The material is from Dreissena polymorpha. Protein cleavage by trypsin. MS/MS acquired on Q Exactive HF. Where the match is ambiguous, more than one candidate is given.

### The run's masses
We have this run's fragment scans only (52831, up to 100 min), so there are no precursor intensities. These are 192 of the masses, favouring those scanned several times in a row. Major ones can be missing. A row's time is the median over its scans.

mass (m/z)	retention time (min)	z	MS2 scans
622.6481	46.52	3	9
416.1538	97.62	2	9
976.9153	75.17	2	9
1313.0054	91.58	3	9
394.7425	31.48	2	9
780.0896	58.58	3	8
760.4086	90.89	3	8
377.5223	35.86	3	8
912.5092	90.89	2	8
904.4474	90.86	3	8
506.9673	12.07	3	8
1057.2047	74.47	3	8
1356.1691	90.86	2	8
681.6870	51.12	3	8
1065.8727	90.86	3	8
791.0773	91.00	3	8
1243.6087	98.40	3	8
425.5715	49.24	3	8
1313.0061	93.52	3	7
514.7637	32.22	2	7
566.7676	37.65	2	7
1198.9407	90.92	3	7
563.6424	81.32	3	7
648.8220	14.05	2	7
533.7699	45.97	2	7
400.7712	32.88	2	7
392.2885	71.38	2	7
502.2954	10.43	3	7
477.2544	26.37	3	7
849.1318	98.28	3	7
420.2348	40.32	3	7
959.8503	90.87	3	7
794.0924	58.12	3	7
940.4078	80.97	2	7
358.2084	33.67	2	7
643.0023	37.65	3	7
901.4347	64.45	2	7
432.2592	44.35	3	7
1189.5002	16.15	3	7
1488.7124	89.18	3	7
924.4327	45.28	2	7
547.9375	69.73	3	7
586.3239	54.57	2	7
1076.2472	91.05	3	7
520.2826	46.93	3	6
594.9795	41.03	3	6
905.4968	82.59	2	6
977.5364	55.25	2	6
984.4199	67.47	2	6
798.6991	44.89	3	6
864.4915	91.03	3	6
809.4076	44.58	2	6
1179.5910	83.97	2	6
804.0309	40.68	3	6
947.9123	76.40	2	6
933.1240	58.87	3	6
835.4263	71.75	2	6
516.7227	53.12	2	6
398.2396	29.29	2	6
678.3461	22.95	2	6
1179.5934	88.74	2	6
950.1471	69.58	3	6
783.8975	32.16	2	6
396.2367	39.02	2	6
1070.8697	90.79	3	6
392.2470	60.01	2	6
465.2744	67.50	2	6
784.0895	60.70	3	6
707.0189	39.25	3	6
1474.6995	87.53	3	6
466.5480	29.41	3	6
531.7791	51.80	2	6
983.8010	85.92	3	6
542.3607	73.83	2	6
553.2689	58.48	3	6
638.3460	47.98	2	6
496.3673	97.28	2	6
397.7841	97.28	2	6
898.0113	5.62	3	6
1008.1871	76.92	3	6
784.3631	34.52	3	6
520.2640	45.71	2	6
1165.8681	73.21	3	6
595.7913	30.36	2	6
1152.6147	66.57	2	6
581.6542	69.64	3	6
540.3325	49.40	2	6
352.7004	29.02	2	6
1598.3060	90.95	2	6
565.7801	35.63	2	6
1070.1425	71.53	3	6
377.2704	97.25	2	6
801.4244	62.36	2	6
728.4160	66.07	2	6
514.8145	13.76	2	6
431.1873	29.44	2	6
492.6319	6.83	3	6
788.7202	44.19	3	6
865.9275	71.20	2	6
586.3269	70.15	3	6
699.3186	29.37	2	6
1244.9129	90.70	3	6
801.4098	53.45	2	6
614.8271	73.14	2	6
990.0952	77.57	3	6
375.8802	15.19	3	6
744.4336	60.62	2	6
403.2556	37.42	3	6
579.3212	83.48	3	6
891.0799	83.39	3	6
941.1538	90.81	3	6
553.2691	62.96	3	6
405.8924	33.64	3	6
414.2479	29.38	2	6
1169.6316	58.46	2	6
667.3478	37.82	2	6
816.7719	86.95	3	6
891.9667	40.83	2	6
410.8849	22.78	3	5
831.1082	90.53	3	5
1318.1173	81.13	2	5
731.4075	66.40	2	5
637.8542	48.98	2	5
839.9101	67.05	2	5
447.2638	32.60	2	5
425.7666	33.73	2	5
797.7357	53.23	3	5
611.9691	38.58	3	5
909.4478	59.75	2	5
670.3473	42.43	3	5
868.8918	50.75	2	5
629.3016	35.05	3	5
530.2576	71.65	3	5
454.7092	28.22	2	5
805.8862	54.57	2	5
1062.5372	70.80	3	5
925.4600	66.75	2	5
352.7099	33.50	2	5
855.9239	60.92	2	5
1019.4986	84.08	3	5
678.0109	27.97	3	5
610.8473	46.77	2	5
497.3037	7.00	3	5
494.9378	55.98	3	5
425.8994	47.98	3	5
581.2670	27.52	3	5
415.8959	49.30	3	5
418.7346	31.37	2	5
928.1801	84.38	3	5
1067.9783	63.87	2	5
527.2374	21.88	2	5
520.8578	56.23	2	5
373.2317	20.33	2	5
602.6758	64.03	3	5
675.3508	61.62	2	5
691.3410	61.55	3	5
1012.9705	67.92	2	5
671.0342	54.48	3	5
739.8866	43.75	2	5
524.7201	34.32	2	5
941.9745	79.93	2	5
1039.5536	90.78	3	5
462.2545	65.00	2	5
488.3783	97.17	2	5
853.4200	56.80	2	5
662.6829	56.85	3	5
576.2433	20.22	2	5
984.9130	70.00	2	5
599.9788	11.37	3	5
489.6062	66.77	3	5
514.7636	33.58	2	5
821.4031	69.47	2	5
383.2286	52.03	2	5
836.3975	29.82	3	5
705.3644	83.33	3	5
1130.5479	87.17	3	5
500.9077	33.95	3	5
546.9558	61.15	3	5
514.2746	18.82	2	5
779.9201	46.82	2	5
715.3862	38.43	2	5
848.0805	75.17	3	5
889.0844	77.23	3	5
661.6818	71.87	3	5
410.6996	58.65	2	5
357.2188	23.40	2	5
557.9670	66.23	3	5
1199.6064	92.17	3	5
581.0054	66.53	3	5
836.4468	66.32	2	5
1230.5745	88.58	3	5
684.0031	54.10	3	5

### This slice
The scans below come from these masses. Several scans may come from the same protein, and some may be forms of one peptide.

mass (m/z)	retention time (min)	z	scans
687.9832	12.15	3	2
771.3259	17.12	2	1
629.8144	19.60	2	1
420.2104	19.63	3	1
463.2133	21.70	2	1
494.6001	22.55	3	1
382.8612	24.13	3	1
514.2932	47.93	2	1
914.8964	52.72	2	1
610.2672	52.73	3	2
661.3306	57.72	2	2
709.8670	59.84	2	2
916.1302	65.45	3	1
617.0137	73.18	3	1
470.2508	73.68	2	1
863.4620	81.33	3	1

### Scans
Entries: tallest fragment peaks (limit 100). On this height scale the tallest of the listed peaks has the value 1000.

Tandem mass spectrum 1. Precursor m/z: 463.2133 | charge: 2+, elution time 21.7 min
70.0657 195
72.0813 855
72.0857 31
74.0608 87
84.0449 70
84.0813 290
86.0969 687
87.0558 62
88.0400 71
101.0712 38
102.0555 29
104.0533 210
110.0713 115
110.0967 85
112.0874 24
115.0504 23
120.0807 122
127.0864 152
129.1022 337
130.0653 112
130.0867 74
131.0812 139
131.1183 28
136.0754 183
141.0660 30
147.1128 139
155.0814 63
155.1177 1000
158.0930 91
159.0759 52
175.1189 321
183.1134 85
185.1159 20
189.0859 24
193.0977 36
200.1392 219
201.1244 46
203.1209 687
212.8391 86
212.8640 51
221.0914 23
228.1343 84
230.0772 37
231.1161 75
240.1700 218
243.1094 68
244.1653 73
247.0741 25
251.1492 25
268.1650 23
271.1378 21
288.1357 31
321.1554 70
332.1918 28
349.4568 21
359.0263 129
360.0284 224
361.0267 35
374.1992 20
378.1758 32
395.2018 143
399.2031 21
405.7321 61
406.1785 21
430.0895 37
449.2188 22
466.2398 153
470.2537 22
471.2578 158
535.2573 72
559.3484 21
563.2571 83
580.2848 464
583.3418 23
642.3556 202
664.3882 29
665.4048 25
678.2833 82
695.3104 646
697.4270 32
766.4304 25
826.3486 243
What each peak is: 175.1189 y1 +R, 395.2018 y3 +GY, 466.2398 y4 +A, 580.2848 y5 +N, 695.3104 y6 +D, 826.3486 y7 +M, 231.1161 b2 +VM, 158.0930 y1-NH3, 321.1554 y2-NH3, 378.1758 y3-NH3, 449.2188 y4-NH3, 563.2571 y5-NH3, 678.2833 y6-NH3, 203.1209 a2, 193.0977 int GY-CO, 221.0914 int GY, 230.0772 int DN, 243.1094 int NAG, 247.0741 int MD, 72.0813 Imm-V, 87.0558 Imm-N, 88.0400 Imm-D, 104.0533 Imm-M, 112.0874 Imm-R-NH3, 136.0754 Imm-Y
Leading candidate: VMDNAGYR
ID confidence: 99%
Source protein: Class II aldolase/adducin N-terminal domain-containing protein (DPMN_165753, A0A9D4ITJ5)

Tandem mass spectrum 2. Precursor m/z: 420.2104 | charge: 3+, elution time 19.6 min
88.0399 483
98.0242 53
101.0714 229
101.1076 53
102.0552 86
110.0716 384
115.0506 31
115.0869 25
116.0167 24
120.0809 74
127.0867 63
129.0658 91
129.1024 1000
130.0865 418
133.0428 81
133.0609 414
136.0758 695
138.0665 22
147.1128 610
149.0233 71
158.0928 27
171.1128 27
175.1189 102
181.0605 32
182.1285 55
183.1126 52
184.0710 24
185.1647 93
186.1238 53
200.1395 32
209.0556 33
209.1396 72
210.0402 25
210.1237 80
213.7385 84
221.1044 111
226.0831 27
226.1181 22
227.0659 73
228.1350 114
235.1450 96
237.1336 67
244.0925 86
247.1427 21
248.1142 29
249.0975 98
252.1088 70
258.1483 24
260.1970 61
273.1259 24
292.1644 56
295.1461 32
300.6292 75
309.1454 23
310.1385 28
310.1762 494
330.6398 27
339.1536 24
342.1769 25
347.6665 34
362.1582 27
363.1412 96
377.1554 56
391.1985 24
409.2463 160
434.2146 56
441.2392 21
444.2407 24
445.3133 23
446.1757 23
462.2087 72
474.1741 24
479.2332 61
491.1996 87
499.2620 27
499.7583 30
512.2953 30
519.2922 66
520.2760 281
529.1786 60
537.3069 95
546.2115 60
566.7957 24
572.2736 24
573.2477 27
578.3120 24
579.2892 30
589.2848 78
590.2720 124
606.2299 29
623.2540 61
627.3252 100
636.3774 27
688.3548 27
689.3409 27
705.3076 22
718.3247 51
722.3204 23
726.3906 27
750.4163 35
What each peak is: 147.1128 y1 +K, 310.1762 y2 +Y, 409.2463 y3 +V, 537.3069 y4 +Q, 636.3774 y5 +V, 750.4163 y6 +N, 444.2407 y7^2 +H, 244.0925 b2 +DQ, 623.2540 b5 +QHN, 722.3204 b6 +V, 129.1024 y1-H2O, 130.0865 y1-NH3, 292.1644 y2-H2O, 519.2922 y4-H2O, 520.2760 y4-NH3, 499.7583 y8-NH3^2, 226.0831 b2-H2O, 227.0659 b2-NH3, 491.1996 b4-H2O, 606.2299 b5-NH3, 88.0399 a1, 200.1395 int VQ-CO, 228.1350 int VQ, 252.1088 int HN, 342.1769 int NVQ, 391.1985 int QVY, 479.2332 int QHNV, 101.0714 Imm-Q, 101.1076 Imm-K, 110.0716 Imm-H, 136.0758 Imm-Y
Leading candidate: DQQHNVQVYK
ID confidence: 99%
Source protein: Class II aldolase/adducin N-terminal domain-containing protein (DPMN_165753, A0A9D4ITJ5)

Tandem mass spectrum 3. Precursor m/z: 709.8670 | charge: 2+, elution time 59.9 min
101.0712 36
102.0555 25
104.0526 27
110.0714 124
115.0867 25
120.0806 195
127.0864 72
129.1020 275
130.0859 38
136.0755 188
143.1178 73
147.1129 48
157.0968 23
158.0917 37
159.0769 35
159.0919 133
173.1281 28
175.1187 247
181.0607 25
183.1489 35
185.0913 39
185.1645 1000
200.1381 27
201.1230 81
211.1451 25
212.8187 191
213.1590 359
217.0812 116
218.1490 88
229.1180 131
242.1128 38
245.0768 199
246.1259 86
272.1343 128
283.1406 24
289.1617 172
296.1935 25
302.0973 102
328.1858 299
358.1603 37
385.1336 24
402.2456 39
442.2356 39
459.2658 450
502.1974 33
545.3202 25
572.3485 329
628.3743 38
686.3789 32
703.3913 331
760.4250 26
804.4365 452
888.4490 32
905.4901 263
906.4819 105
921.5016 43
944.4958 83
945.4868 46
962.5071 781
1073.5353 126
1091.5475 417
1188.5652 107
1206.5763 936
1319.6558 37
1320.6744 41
What each peak is: 175.1187 y1 +R, 289.1617 y2 +N, 402.2456 y3 +I, 459.2658 y4 +G, 572.3485 y5 +L, 703.3913 y6 +M, 804.4365 y7 +T, 905.4901 y8 +T, 962.5071 y9 +G, 1091.5475 y10 +E, 1206.5763 y11 +D, 1319.6558 y12 +L, 213.1590 b2 +VL, 328.1858 b3 +D, 158.0917 y1-NH3, 272.1343 y2-NH3, 442.2356 y4-NH3, 944.4958 y9-H2O, 945.4868 y9-NH3, 1073.5353 y10-H2O, 1188.5652 y11-H2O, 185.1645 a2, 159.0769 int GT, 201.1230 int LD-CO, 217.0812 int DE-CO, 229.1180 int LD, 245.0768 int DE, 302.0973 int DEG, 358.1603 int LDE, 102.0555 Imm-E, 104.0526 Imm-M
Leading candidate: VLDEGTTMLGINR
ID confidence: 99%
Source protein: Class II aldolase/adducin N-terminal domain-containing protein (DPMN_165753, A0A9D4ITJ5)

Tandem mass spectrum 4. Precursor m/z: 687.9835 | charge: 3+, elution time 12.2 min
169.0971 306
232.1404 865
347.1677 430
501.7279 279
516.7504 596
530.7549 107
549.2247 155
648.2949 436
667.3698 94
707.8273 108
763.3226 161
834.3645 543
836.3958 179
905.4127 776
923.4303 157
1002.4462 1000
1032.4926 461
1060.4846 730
What each peak is: 232.1404 y2 +GR, 347.1677 y3 +D, 549.2247 y5 +SD, 648.2949 y6 +V, 763.3226 y7 +D, 834.3645 y8 +A, 905.4127 y9 +A, 1002.4462 y10 +P, 501.7279 y10^2, 836.3958 b7, 923.4303 b8 +S, 1060.4846 b9 +H, 530.7549 b9^2, 707.8273 b13^2, 1032.4926 a9, 169.0971 int PA
Leading candidate: VQHRGEESHPAADVSDDGR
ID confidence: 99%
Source protein: Class II aldolase/adducin N-terminal domain-containing protein (DPMN_165753, A0A9D4ITJ5)

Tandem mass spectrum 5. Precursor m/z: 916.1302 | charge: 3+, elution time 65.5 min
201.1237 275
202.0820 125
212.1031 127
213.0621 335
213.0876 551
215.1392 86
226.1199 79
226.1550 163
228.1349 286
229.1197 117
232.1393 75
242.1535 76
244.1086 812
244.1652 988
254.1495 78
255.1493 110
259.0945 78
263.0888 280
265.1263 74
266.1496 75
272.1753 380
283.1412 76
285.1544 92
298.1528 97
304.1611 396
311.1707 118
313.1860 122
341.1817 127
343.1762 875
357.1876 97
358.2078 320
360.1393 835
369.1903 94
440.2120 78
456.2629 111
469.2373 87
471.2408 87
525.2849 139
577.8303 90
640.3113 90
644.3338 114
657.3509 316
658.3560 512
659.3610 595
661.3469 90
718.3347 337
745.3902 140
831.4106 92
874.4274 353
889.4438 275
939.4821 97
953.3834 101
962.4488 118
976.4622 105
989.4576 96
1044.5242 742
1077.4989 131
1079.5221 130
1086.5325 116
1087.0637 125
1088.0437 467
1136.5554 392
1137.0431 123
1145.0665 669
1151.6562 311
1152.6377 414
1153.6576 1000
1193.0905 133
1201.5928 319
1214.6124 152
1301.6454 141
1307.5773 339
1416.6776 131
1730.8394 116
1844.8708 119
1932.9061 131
What each peak is: 244.1652 y2 +PK, 358.2078 y3 +N, 644.3338 y6 +GTQ, 745.3902 y7 +T, 874.4274 y8 +E, 989.4576 y9 +D, 889.4438 y15^2, 1044.5242 y18^2 +PNV, 1088.0437 y19^2 +S, 1145.0665 y20^2 +N, 1201.5928 y21^2 +L, 343.1762 b3 +VGW, 456.2629 b4 +L, 1079.5221 b19^2, 226.1550 y2-H2O, 341.1817 y3-NH3, 469.2373 y4-NH3, 285.1544 y5-H2O^2, 1136.5554 y20-NH3^2, 1193.0905 y21-NH3^2, 640.3113 b6-NH3, 311.1707 int PNV
Leading candidate: VGWLNSPNVYIRQEVDETGTQNPK at M+2
ID confidence: 99%
Source protein: Class II aldolase/adducin N-terminal domain-containing protein (DPMN_165753, A0A9D4ITJ5)

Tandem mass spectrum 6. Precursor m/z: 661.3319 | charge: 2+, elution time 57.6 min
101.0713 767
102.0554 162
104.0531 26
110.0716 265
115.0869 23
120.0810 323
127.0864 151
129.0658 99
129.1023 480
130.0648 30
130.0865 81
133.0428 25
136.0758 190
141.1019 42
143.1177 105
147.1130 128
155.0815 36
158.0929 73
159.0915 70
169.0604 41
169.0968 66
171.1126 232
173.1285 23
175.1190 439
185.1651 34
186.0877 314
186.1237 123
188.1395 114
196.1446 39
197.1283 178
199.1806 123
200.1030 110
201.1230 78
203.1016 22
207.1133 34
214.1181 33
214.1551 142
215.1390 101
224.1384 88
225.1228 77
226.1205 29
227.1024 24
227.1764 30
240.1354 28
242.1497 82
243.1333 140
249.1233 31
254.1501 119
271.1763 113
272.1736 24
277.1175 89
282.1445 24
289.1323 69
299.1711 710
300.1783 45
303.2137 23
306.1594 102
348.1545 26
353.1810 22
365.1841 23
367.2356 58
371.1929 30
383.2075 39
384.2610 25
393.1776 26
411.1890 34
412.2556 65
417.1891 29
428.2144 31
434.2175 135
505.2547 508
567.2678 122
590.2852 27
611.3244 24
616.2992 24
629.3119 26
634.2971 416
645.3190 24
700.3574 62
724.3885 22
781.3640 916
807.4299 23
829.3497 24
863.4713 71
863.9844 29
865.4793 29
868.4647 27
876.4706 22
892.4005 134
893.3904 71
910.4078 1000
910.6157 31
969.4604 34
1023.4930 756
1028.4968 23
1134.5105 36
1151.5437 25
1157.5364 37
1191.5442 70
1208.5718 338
What each peak is: 175.1190 y1 +R, 306.1594 y2 +M, 434.2175 y3 +Q, 505.2547 y4 +A, 634.2971 y5 +E, 781.3640 y6 +F, 910.4078 y7 +E, 1023.4930 y8 +L, 1151.5437 y9 +Q, 1208.5718 y10 +G, 171.1126 b2 +IG, 299.1711 b3 +Q, 412.2556 b4 +L, 158.0929 y1-NH3, 289.1323 y2-NH3, 417.1891 y3-NH3, 892.4005 y7-H2O, 567.2678 y9-H2O^2, 1191.5442 y10-NH3, 282.1445 b3-NH3, 143.1177 a2, 271.1763 a3, 384.2610 a4, 186.0877 int GQ, 200.1030 int AQ, 214.1551 int QL-CO, 215.1390 int LE-CO, 225.1228 int LE-H2O, 242.1497 int QL, 243.1333 int LE, 249.1233 int EF-CO, 277.1175 int EF, 348.1545 int FEA, 353.1810 int QLE-H2O, 371.1929 int QLE, 428.2144 int GQLE, 101.0713 Imm-Q, 102.0554 Imm-E, 104.0531 Imm-M, 120.0810 Imm-F
Leading candidate: IGQLEFEAQMR
ID confidence: 99%
Source protein: Class II aldolase/adducin N-terminal domain-containing protein (DPMN_165753, A0A9D4ITJ5)

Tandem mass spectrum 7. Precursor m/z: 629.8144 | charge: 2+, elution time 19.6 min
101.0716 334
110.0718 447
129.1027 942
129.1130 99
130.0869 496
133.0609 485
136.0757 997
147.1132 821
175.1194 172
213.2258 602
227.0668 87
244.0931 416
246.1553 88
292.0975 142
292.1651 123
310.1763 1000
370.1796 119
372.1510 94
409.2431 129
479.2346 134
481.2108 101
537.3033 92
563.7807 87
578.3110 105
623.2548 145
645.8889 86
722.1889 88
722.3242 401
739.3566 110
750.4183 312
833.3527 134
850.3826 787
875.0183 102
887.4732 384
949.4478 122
Same neutral mass as scan 2, at another charge and at about the same time. The peaks in common include that scan's b2, b5, b6, y1, y2, y3, y4 and y6.
What each peak is: 147.1132 y1 +K, 310.1763 y2 +Y, 409.2431 y3 +V, 537.3033 y4 +Q, 750.4183 y6 +NV, 887.4732 y7 +H, 244.0931 b2 +DQ, 372.1510 b3 +Q, 623.2548 b5 +HN, 722.3242 b6 +V, 850.3826 b7 +Q, 949.4478 b8 +V, 129.1027 y1-H2O, 130.0869 y1-NH3, 292.1651 y2-H2O, 563.7807 y9-NH3^2, 227.0668 b2-NH3, 833.3527 b7-NH3, 479.2346 int QHNV, 101.0716 Imm-Q, 110.0718 Imm-H, 136.0757 Imm-Y
Leading candidate: DQQHNVQVYK
ID confidence: 99%
Source protein: Class II aldolase/adducin N-terminal domain-containing protein (DPMN_165753, A0A9D4ITJ5)

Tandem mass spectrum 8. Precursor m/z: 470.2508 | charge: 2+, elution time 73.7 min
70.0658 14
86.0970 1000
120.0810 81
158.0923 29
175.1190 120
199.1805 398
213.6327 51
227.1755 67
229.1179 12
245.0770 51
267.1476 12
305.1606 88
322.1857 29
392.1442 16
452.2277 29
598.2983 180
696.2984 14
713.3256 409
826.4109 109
What each peak is: 175.1190 y1 +R, 322.1857 y2 +F, 598.2983 y4 +EF, 713.3256 y5 +D, 826.4109 y6 +L, 227.1755 b2 +LL, 158.0923 y1-NH3, 305.1606 y2-NH3, 452.2277 y3-NH3, 696.2984 y5-NH3, 199.1805 a2, 229.1179 int LD, 245.0770 int DE, 392.1442 int DEF, 86.0970 Imm-L/I, 120.0810 Imm-F
Leading candidate: LLDEFFR
ID confidence: 99%
Source protein: Peptidase C14 caspase domain-containing protein (DPMN_182361, A0A9D4I2I5)

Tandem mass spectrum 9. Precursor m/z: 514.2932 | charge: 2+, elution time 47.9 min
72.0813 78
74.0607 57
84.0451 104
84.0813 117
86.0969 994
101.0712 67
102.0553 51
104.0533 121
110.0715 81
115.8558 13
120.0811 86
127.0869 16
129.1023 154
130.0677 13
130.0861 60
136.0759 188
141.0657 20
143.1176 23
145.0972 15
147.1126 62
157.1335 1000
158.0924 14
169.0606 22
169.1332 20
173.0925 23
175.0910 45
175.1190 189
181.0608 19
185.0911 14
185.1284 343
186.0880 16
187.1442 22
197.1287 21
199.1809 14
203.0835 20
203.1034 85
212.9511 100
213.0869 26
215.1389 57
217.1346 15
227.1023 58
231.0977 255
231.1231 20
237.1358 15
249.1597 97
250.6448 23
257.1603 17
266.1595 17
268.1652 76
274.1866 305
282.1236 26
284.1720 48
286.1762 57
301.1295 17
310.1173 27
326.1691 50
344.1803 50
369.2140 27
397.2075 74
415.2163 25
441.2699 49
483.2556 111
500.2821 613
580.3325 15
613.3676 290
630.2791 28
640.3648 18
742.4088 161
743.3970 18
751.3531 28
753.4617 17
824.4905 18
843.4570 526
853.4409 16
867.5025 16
What each peak is: 175.1190 y1 +R, 274.1866 y2 +V, 500.2821 y4 +PE, 250.6448 y4^2, 613.3676 y5 +I, 742.4088 y6 +E, 843.4570 y7 +T, 185.1284 b2 +AI, 286.1762 b3 +T, 415.2163 b4 +E, 158.0924 y1-NH3, 257.1603 y2-NH3, 483.2556 y4-NH3, 268.1652 b3-H2O, 397.2075 b4-H2O, 157.1335 a2, 187.1442 int IT-CO, 197.1287 int IT-H2O, 203.1034 int TE-CO, 213.0869 int TE-H2O, 215.1389 int IT, 227.1023 int PE, 231.0977 int TE, 326.1691 int PEV, 344.1803 int ITE, 72.0813 Imm-V, 74.0607 Imm-T, 84.0451 Imm-E-H2O, 86.0969 Imm-L/I, 102.0553 Imm-E
Leading candidate: AITEIPEVR
ID confidence: 99%
Source protein: Phosphonoacetaldehyde hydrolase (DPMN_185244, A0A9D4I862)

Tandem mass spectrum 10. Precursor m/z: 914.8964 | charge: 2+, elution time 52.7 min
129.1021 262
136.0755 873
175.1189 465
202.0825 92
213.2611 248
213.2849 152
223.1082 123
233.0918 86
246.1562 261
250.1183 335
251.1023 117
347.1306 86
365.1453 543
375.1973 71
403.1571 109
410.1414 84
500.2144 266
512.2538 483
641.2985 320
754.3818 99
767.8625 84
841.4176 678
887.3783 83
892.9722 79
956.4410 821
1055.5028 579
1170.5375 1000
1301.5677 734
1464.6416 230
What each peak is: 175.1189 y1 +R, 246.1562 y2 +A, 375.1973 y3 +E, 512.2538 y4 +H, 641.2985 y5 +E, 754.3818 y6 +L, 841.4176 y7 +S, 956.4410 y8 +D, 1055.5028 y9 +V, 1170.5375 y10 +D, 1301.5677 y11 +M, 1464.6416 y12 +Y, 251.1023 b2 +YS, 365.1453 b3 +N, 233.0918 b2-H2O, 347.1306 b3-H2O, 223.1082 a2, 202.0825 int SN, 136.0755 Imm-Y
Leading candidate: YSNYMDVDSLEHEAR
ID confidence: 99%
Source protein: Phosphonoacetaldehyde hydrolase (DPMN_185244, A0A9D4I862)

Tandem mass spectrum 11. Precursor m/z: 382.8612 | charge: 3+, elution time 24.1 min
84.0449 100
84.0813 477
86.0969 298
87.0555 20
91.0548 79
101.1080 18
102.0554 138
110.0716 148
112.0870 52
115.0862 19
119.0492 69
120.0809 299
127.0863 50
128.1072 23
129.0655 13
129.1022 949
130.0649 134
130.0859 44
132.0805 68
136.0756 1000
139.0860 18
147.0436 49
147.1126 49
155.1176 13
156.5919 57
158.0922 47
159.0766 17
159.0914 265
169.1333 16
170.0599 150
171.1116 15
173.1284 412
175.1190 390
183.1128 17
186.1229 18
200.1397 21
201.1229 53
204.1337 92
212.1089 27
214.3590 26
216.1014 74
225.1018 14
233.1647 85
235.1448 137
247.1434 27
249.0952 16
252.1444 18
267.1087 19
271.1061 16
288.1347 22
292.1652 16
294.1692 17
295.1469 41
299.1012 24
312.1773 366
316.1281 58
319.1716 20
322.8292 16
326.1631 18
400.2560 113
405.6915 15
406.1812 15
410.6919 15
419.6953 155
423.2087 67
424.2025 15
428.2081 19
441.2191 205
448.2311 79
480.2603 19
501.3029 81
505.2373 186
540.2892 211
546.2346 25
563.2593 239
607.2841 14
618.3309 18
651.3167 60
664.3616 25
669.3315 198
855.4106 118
What each peak is: 175.1190 y1 +R, 312.1773 y2 +H, 156.5919 y2^2, 441.2191 y3 +E, 540.2892 y4 +V, 669.3315 y5 +E, 855.4106 y6 +W, 428.2081 y6^2, 292.1652 b2 +YK, 607.2841 b4 +WE, 158.0922 y1-NH3, 294.1692 y2-H2O, 295.1469 y2-NH3, 423.2087 y3-H2O, 212.1089 y3-H2O^2, 651.3167 y5-H2O, 326.1631 y5-H2O^2, 419.6953 y6-NH3^2, 84.0449 Imm-E-H2O, 84.0813 Imm-K-NH3, 101.1080 Imm-K, 102.0554 Imm-E, 110.0716 Imm-H, 112.0870 Imm-R-NH3, 136.0756 Imm-Y, 159.0914 Imm-W
Leading candidate: YKWEVEHR
ID confidence: 99%
Source protein: Class II aldolase/adducin N-terminal domain-containing protein (DPMN_165753, A0A9D4ITJ5)

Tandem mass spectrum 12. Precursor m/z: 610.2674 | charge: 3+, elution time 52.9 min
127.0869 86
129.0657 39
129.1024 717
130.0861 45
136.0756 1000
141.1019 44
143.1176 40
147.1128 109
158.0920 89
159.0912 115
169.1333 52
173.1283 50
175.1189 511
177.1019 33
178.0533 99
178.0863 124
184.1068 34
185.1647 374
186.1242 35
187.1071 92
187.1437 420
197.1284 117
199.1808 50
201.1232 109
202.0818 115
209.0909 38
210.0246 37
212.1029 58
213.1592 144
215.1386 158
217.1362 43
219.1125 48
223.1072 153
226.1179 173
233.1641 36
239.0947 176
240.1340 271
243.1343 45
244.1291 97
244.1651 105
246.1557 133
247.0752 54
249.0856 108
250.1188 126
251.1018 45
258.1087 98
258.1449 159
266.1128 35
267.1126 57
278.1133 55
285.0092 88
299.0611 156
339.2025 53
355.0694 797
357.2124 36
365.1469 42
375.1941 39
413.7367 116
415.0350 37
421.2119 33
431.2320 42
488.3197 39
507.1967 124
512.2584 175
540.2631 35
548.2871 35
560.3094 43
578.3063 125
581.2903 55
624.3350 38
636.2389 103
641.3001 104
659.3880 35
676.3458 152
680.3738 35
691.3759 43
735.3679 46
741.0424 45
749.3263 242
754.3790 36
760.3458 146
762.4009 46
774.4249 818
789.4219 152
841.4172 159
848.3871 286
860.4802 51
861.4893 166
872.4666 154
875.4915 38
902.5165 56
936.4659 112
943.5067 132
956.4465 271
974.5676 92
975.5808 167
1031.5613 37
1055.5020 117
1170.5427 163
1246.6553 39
Same neutral mass as scan 10, at another charge and at about the same time. The peaks in common include that scan's y3, y4, y5, y6, y7, y8, y9 and y10.
What each peak is: 175.1189 y1 +R, 246.1557 y2 +A, 375.1941 y3 +E, 512.2584 y4 +H, 641.3001 y5 +E, 754.3790 y6 +L, 841.4172 y7 +S, 421.2119 y7^2, 956.4465 y8 +D, 1055.5020 y9 +V, 1170.5427 y10 +D, 251.1018 b2 +YS, 365.1469 b3 +N, 158.0920 y1-NH3, 223.1072 a2, 136.0756 Imm-Y
Leading candidate: YSNYMDVDSLEHEAR
ID confidence: 99%
Source protein: Phosphonoacetaldehyde hydrolase (DPMN_185244, A0A9D4I862)

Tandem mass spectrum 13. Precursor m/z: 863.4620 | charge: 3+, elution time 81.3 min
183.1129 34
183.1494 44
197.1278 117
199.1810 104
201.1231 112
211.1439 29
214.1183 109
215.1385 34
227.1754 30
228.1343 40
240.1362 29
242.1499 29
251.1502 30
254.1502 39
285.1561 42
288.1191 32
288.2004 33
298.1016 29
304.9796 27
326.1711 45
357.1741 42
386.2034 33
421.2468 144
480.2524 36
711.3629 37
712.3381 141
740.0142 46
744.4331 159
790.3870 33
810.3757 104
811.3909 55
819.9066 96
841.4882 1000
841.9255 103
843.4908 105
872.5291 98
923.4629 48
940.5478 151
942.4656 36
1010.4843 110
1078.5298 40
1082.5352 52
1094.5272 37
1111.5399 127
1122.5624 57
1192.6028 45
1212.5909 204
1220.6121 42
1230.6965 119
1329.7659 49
What each peak is: 480.2524 y4, 810.3757 y7 +NSE, 923.4629 y8 +L, 1010.4843 y9 +S, 1111.5399 y10 +T, 1212.5909 y11 +T, 214.1183 b2 +VN, 285.1561 b3 +A, 386.2034 b4 +T, 711.3629 b7 +PVE, 1094.5272 y10-NH3, 288.1191 int SEA, 326.1711 int PVE
Leading candidate: VNATPVEPVVVATVTTSLNSEASFR
ID confidence: 90%
Source protein: Class II aldolase/adducin N-terminal domain-containing protein (DPMN_165753, A0A9D4ITJ5)

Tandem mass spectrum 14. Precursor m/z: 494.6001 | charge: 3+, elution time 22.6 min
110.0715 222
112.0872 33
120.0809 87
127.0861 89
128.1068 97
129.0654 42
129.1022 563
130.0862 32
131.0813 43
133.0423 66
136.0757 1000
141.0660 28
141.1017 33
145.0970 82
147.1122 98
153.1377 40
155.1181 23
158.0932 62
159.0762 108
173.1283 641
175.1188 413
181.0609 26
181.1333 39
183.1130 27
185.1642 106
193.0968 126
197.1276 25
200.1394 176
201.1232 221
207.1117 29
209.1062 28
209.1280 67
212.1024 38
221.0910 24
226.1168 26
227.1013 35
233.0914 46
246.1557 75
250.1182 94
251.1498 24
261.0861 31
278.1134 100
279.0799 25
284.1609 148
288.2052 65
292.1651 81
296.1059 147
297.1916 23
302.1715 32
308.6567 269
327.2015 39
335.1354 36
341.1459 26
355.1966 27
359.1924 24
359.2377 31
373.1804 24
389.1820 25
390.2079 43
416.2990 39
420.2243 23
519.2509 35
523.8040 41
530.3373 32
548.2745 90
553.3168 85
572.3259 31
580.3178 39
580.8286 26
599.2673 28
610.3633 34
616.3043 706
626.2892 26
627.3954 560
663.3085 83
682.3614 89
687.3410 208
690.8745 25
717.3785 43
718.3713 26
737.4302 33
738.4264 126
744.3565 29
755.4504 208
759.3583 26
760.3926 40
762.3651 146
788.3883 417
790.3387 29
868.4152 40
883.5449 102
What each peak is: 175.1188 y1 +R, 416.2990 y3 +LK, 530.3373 y4 +N, 627.3954 y5 +P, 755.4504 y6 +Q, 883.5449 y7 +K, 523.8040 y8^2 +Y, 580.8286 y9^2 +N, 690.8745 y11^2 +GY, 159.0762 b2 +TG, 158.0932 y1-NH3, 200.1394 y3-NH3^2, 610.3633 y5-NH3, 738.4264 y6-NH3, 572.3259 y9-NH3^2, 682.3614 y11-NH3^2, 141.0660 b2-H2O, 131.0813 a2, 335.1354 int GYN, 420.2243 int YKQ, 112.0872 Imm-R-NH3, 136.0757 Imm-Y
Leading candidate: TGYNYKQPNLKR
ID confidence: 99%
Source protein: Class II aldolase/adducin N-terminal domain-containing protein (DPMN_165753, A0A9D4ITJ5)

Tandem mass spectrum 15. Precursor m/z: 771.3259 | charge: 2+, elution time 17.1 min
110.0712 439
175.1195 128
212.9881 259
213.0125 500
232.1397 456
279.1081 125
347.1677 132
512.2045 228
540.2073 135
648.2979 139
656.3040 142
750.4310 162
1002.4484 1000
Against scan 4, the neutral mass is about 520.29 Da lighter. The peaks in common include scan 4's y2, y3, y6 and y10.
What each peak is: 175.1195 y1 +R, 232.1397 y2 +G, 347.1677 y3 +D, 648.2979 y6 +VSD, 1002.4484 y10, 540.2073 b5, 110.0712 Imm-H
Leading candidate: GEESHPAADVSDDGR
ID confidence: 90%
Source protein: Class II aldolase/adducin N-terminal domain-containing protein (DPMN_165753, A0A9D4ITJ5)

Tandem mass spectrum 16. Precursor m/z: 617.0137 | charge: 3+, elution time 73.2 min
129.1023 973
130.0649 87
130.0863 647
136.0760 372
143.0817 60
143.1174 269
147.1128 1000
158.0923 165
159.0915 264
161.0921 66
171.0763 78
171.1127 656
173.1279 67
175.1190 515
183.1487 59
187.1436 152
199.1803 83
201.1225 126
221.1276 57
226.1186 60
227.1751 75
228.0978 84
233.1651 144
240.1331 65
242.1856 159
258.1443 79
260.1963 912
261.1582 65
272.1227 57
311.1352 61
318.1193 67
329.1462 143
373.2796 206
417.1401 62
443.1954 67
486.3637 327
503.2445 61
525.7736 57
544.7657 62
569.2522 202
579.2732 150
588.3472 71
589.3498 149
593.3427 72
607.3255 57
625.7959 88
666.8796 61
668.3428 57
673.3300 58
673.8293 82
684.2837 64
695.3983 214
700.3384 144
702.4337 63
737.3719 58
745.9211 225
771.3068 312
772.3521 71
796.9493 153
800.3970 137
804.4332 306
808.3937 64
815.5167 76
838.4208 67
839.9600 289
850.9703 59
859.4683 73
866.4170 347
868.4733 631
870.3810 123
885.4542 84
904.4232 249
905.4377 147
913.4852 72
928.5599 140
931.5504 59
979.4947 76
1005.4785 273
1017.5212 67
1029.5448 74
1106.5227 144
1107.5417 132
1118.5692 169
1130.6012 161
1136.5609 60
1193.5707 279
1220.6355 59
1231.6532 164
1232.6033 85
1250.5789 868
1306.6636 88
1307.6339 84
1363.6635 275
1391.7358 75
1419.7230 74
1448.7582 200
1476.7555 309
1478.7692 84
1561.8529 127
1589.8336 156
What each peak is: 147.1128 y1 +K, 260.1963 y2 +L, 373.2796 y3 +L, 187.1436 y3^2, 486.3637 y4 +I, 928.5599 y8, 695.3983 y12^2, 745.9211 y13^2 +T, 839.9600 y15^2 +ST, 868.4733 y16^2 +G, 171.1127 b2 +IG, 258.1443 b3 +S, 1363.6635 b13, 1476.7555 b14 +I, 1589.8336 b15 +L, 129.1023 y1-H2O, 130.0863 y1-NH3, 242.1856 y2-H2O, 859.4683 y16-H2O^2, 240.1331 b3-H2O, 673.3300 b13-H2O^2, 673.8293 b13-NH3^2, 143.1174 a2, 1448.7582 a14, 443.1954 int PMVD
Leading candidate: IGSTTGFTRPMVDILLK
ID confidence: 99%
Source protein: Phosphonoacetaldehyde hydrolase (DPMN_185244, A0A9D4I862)

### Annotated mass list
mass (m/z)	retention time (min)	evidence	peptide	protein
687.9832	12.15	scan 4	VQHRGEESHPAADVSDDGR	Class II aldolase/adducin N-terminal domain-containing protein (A0A9D4ITJ5)
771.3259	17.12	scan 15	GEESHPAADVSDDGR	Class II aldolase/adducin N-terminal domain-containing protein (A0A9D4ITJ5)
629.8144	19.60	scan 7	DQQHNVQVYK	Class II aldolase/adducin N-terminal domain-containing protein (A0A9D4ITJ5)
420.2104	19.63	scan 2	DQQHNVQVYK	Class II aldolase/adducin N-terminal domain-containing protein (A0A9D4ITJ5)
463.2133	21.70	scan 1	VMDNAGYR	Class II aldolase/adducin N-terminal domain-containing protein (A0A9D4ITJ5)
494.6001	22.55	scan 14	TGYNYKQPNLKR	Class II aldolase/adducin N-terminal domain-containing protein (A0A9D4ITJ5)
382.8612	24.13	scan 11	YKWEVEHR	Class II aldolase/adducin N-terminal domain-containing protein (A0A9D4ITJ5)
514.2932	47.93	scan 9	AITEIPEVR	Phosphonoacetaldehyde hydrolase (A0A9D4I862)
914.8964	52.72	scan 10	YSNYMDVDSLEHEAR	Phosphonoacetaldehyde hydrolase (A0A9D4I862)
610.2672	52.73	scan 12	YSNYMDVDSLEHEAR	Phosphonoacetaldehyde hydrolase (A0A9D4I862)
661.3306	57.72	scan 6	IGQLEFEAQMR	Class II aldolase/adducin N-terminal domain-containing protein (A0A9D4ITJ5)
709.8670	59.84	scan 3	VLDEGTTMLGINR	Class II aldolase/adducin N-terminal domain-containing protein (A0A9D4ITJ5)
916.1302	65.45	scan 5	VGWLNSPNVYIRQEVDETGTQNPK at M+2	Class II aldolase/adducin N-terminal domain-containing protein (A0A9D4ITJ5)
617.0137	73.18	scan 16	IGSTTGFTRPMVDILLK	Phosphonoacetaldehyde hydrolase (A0A9D4I862)
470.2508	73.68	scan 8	LLDEFFR	Peptidase C14 caspase domain-containing protein (A0A9D4I2I5)
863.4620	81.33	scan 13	VNATPVEPVVVATVTTSLNSEASFR	Class II aldolase/adducin N-terminal domain-containing protein (A0A9D4ITJ5)

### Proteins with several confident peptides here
- Scans 1, 2, 3, 4, 5, 6, 7, 11, 13, 14 and 15: 10 peptides of Class II aldolase/adducin N-terminal domain-containing protein (DPMN_165753, A0A9D4ITJ5). These scans cover residues 36-48, 200-230, 280-303, 410-419, 438-445, 477-495 and 501-525 of its 685 residues.
- Scans 9, 10, 12 and 16: 3 peptides of Phosphonoacetaldehyde hydrolase (DPMN_185244, A0A9D4I862). These scans cover residues 68-76, 132-148 and 218-232 of its 281 residues.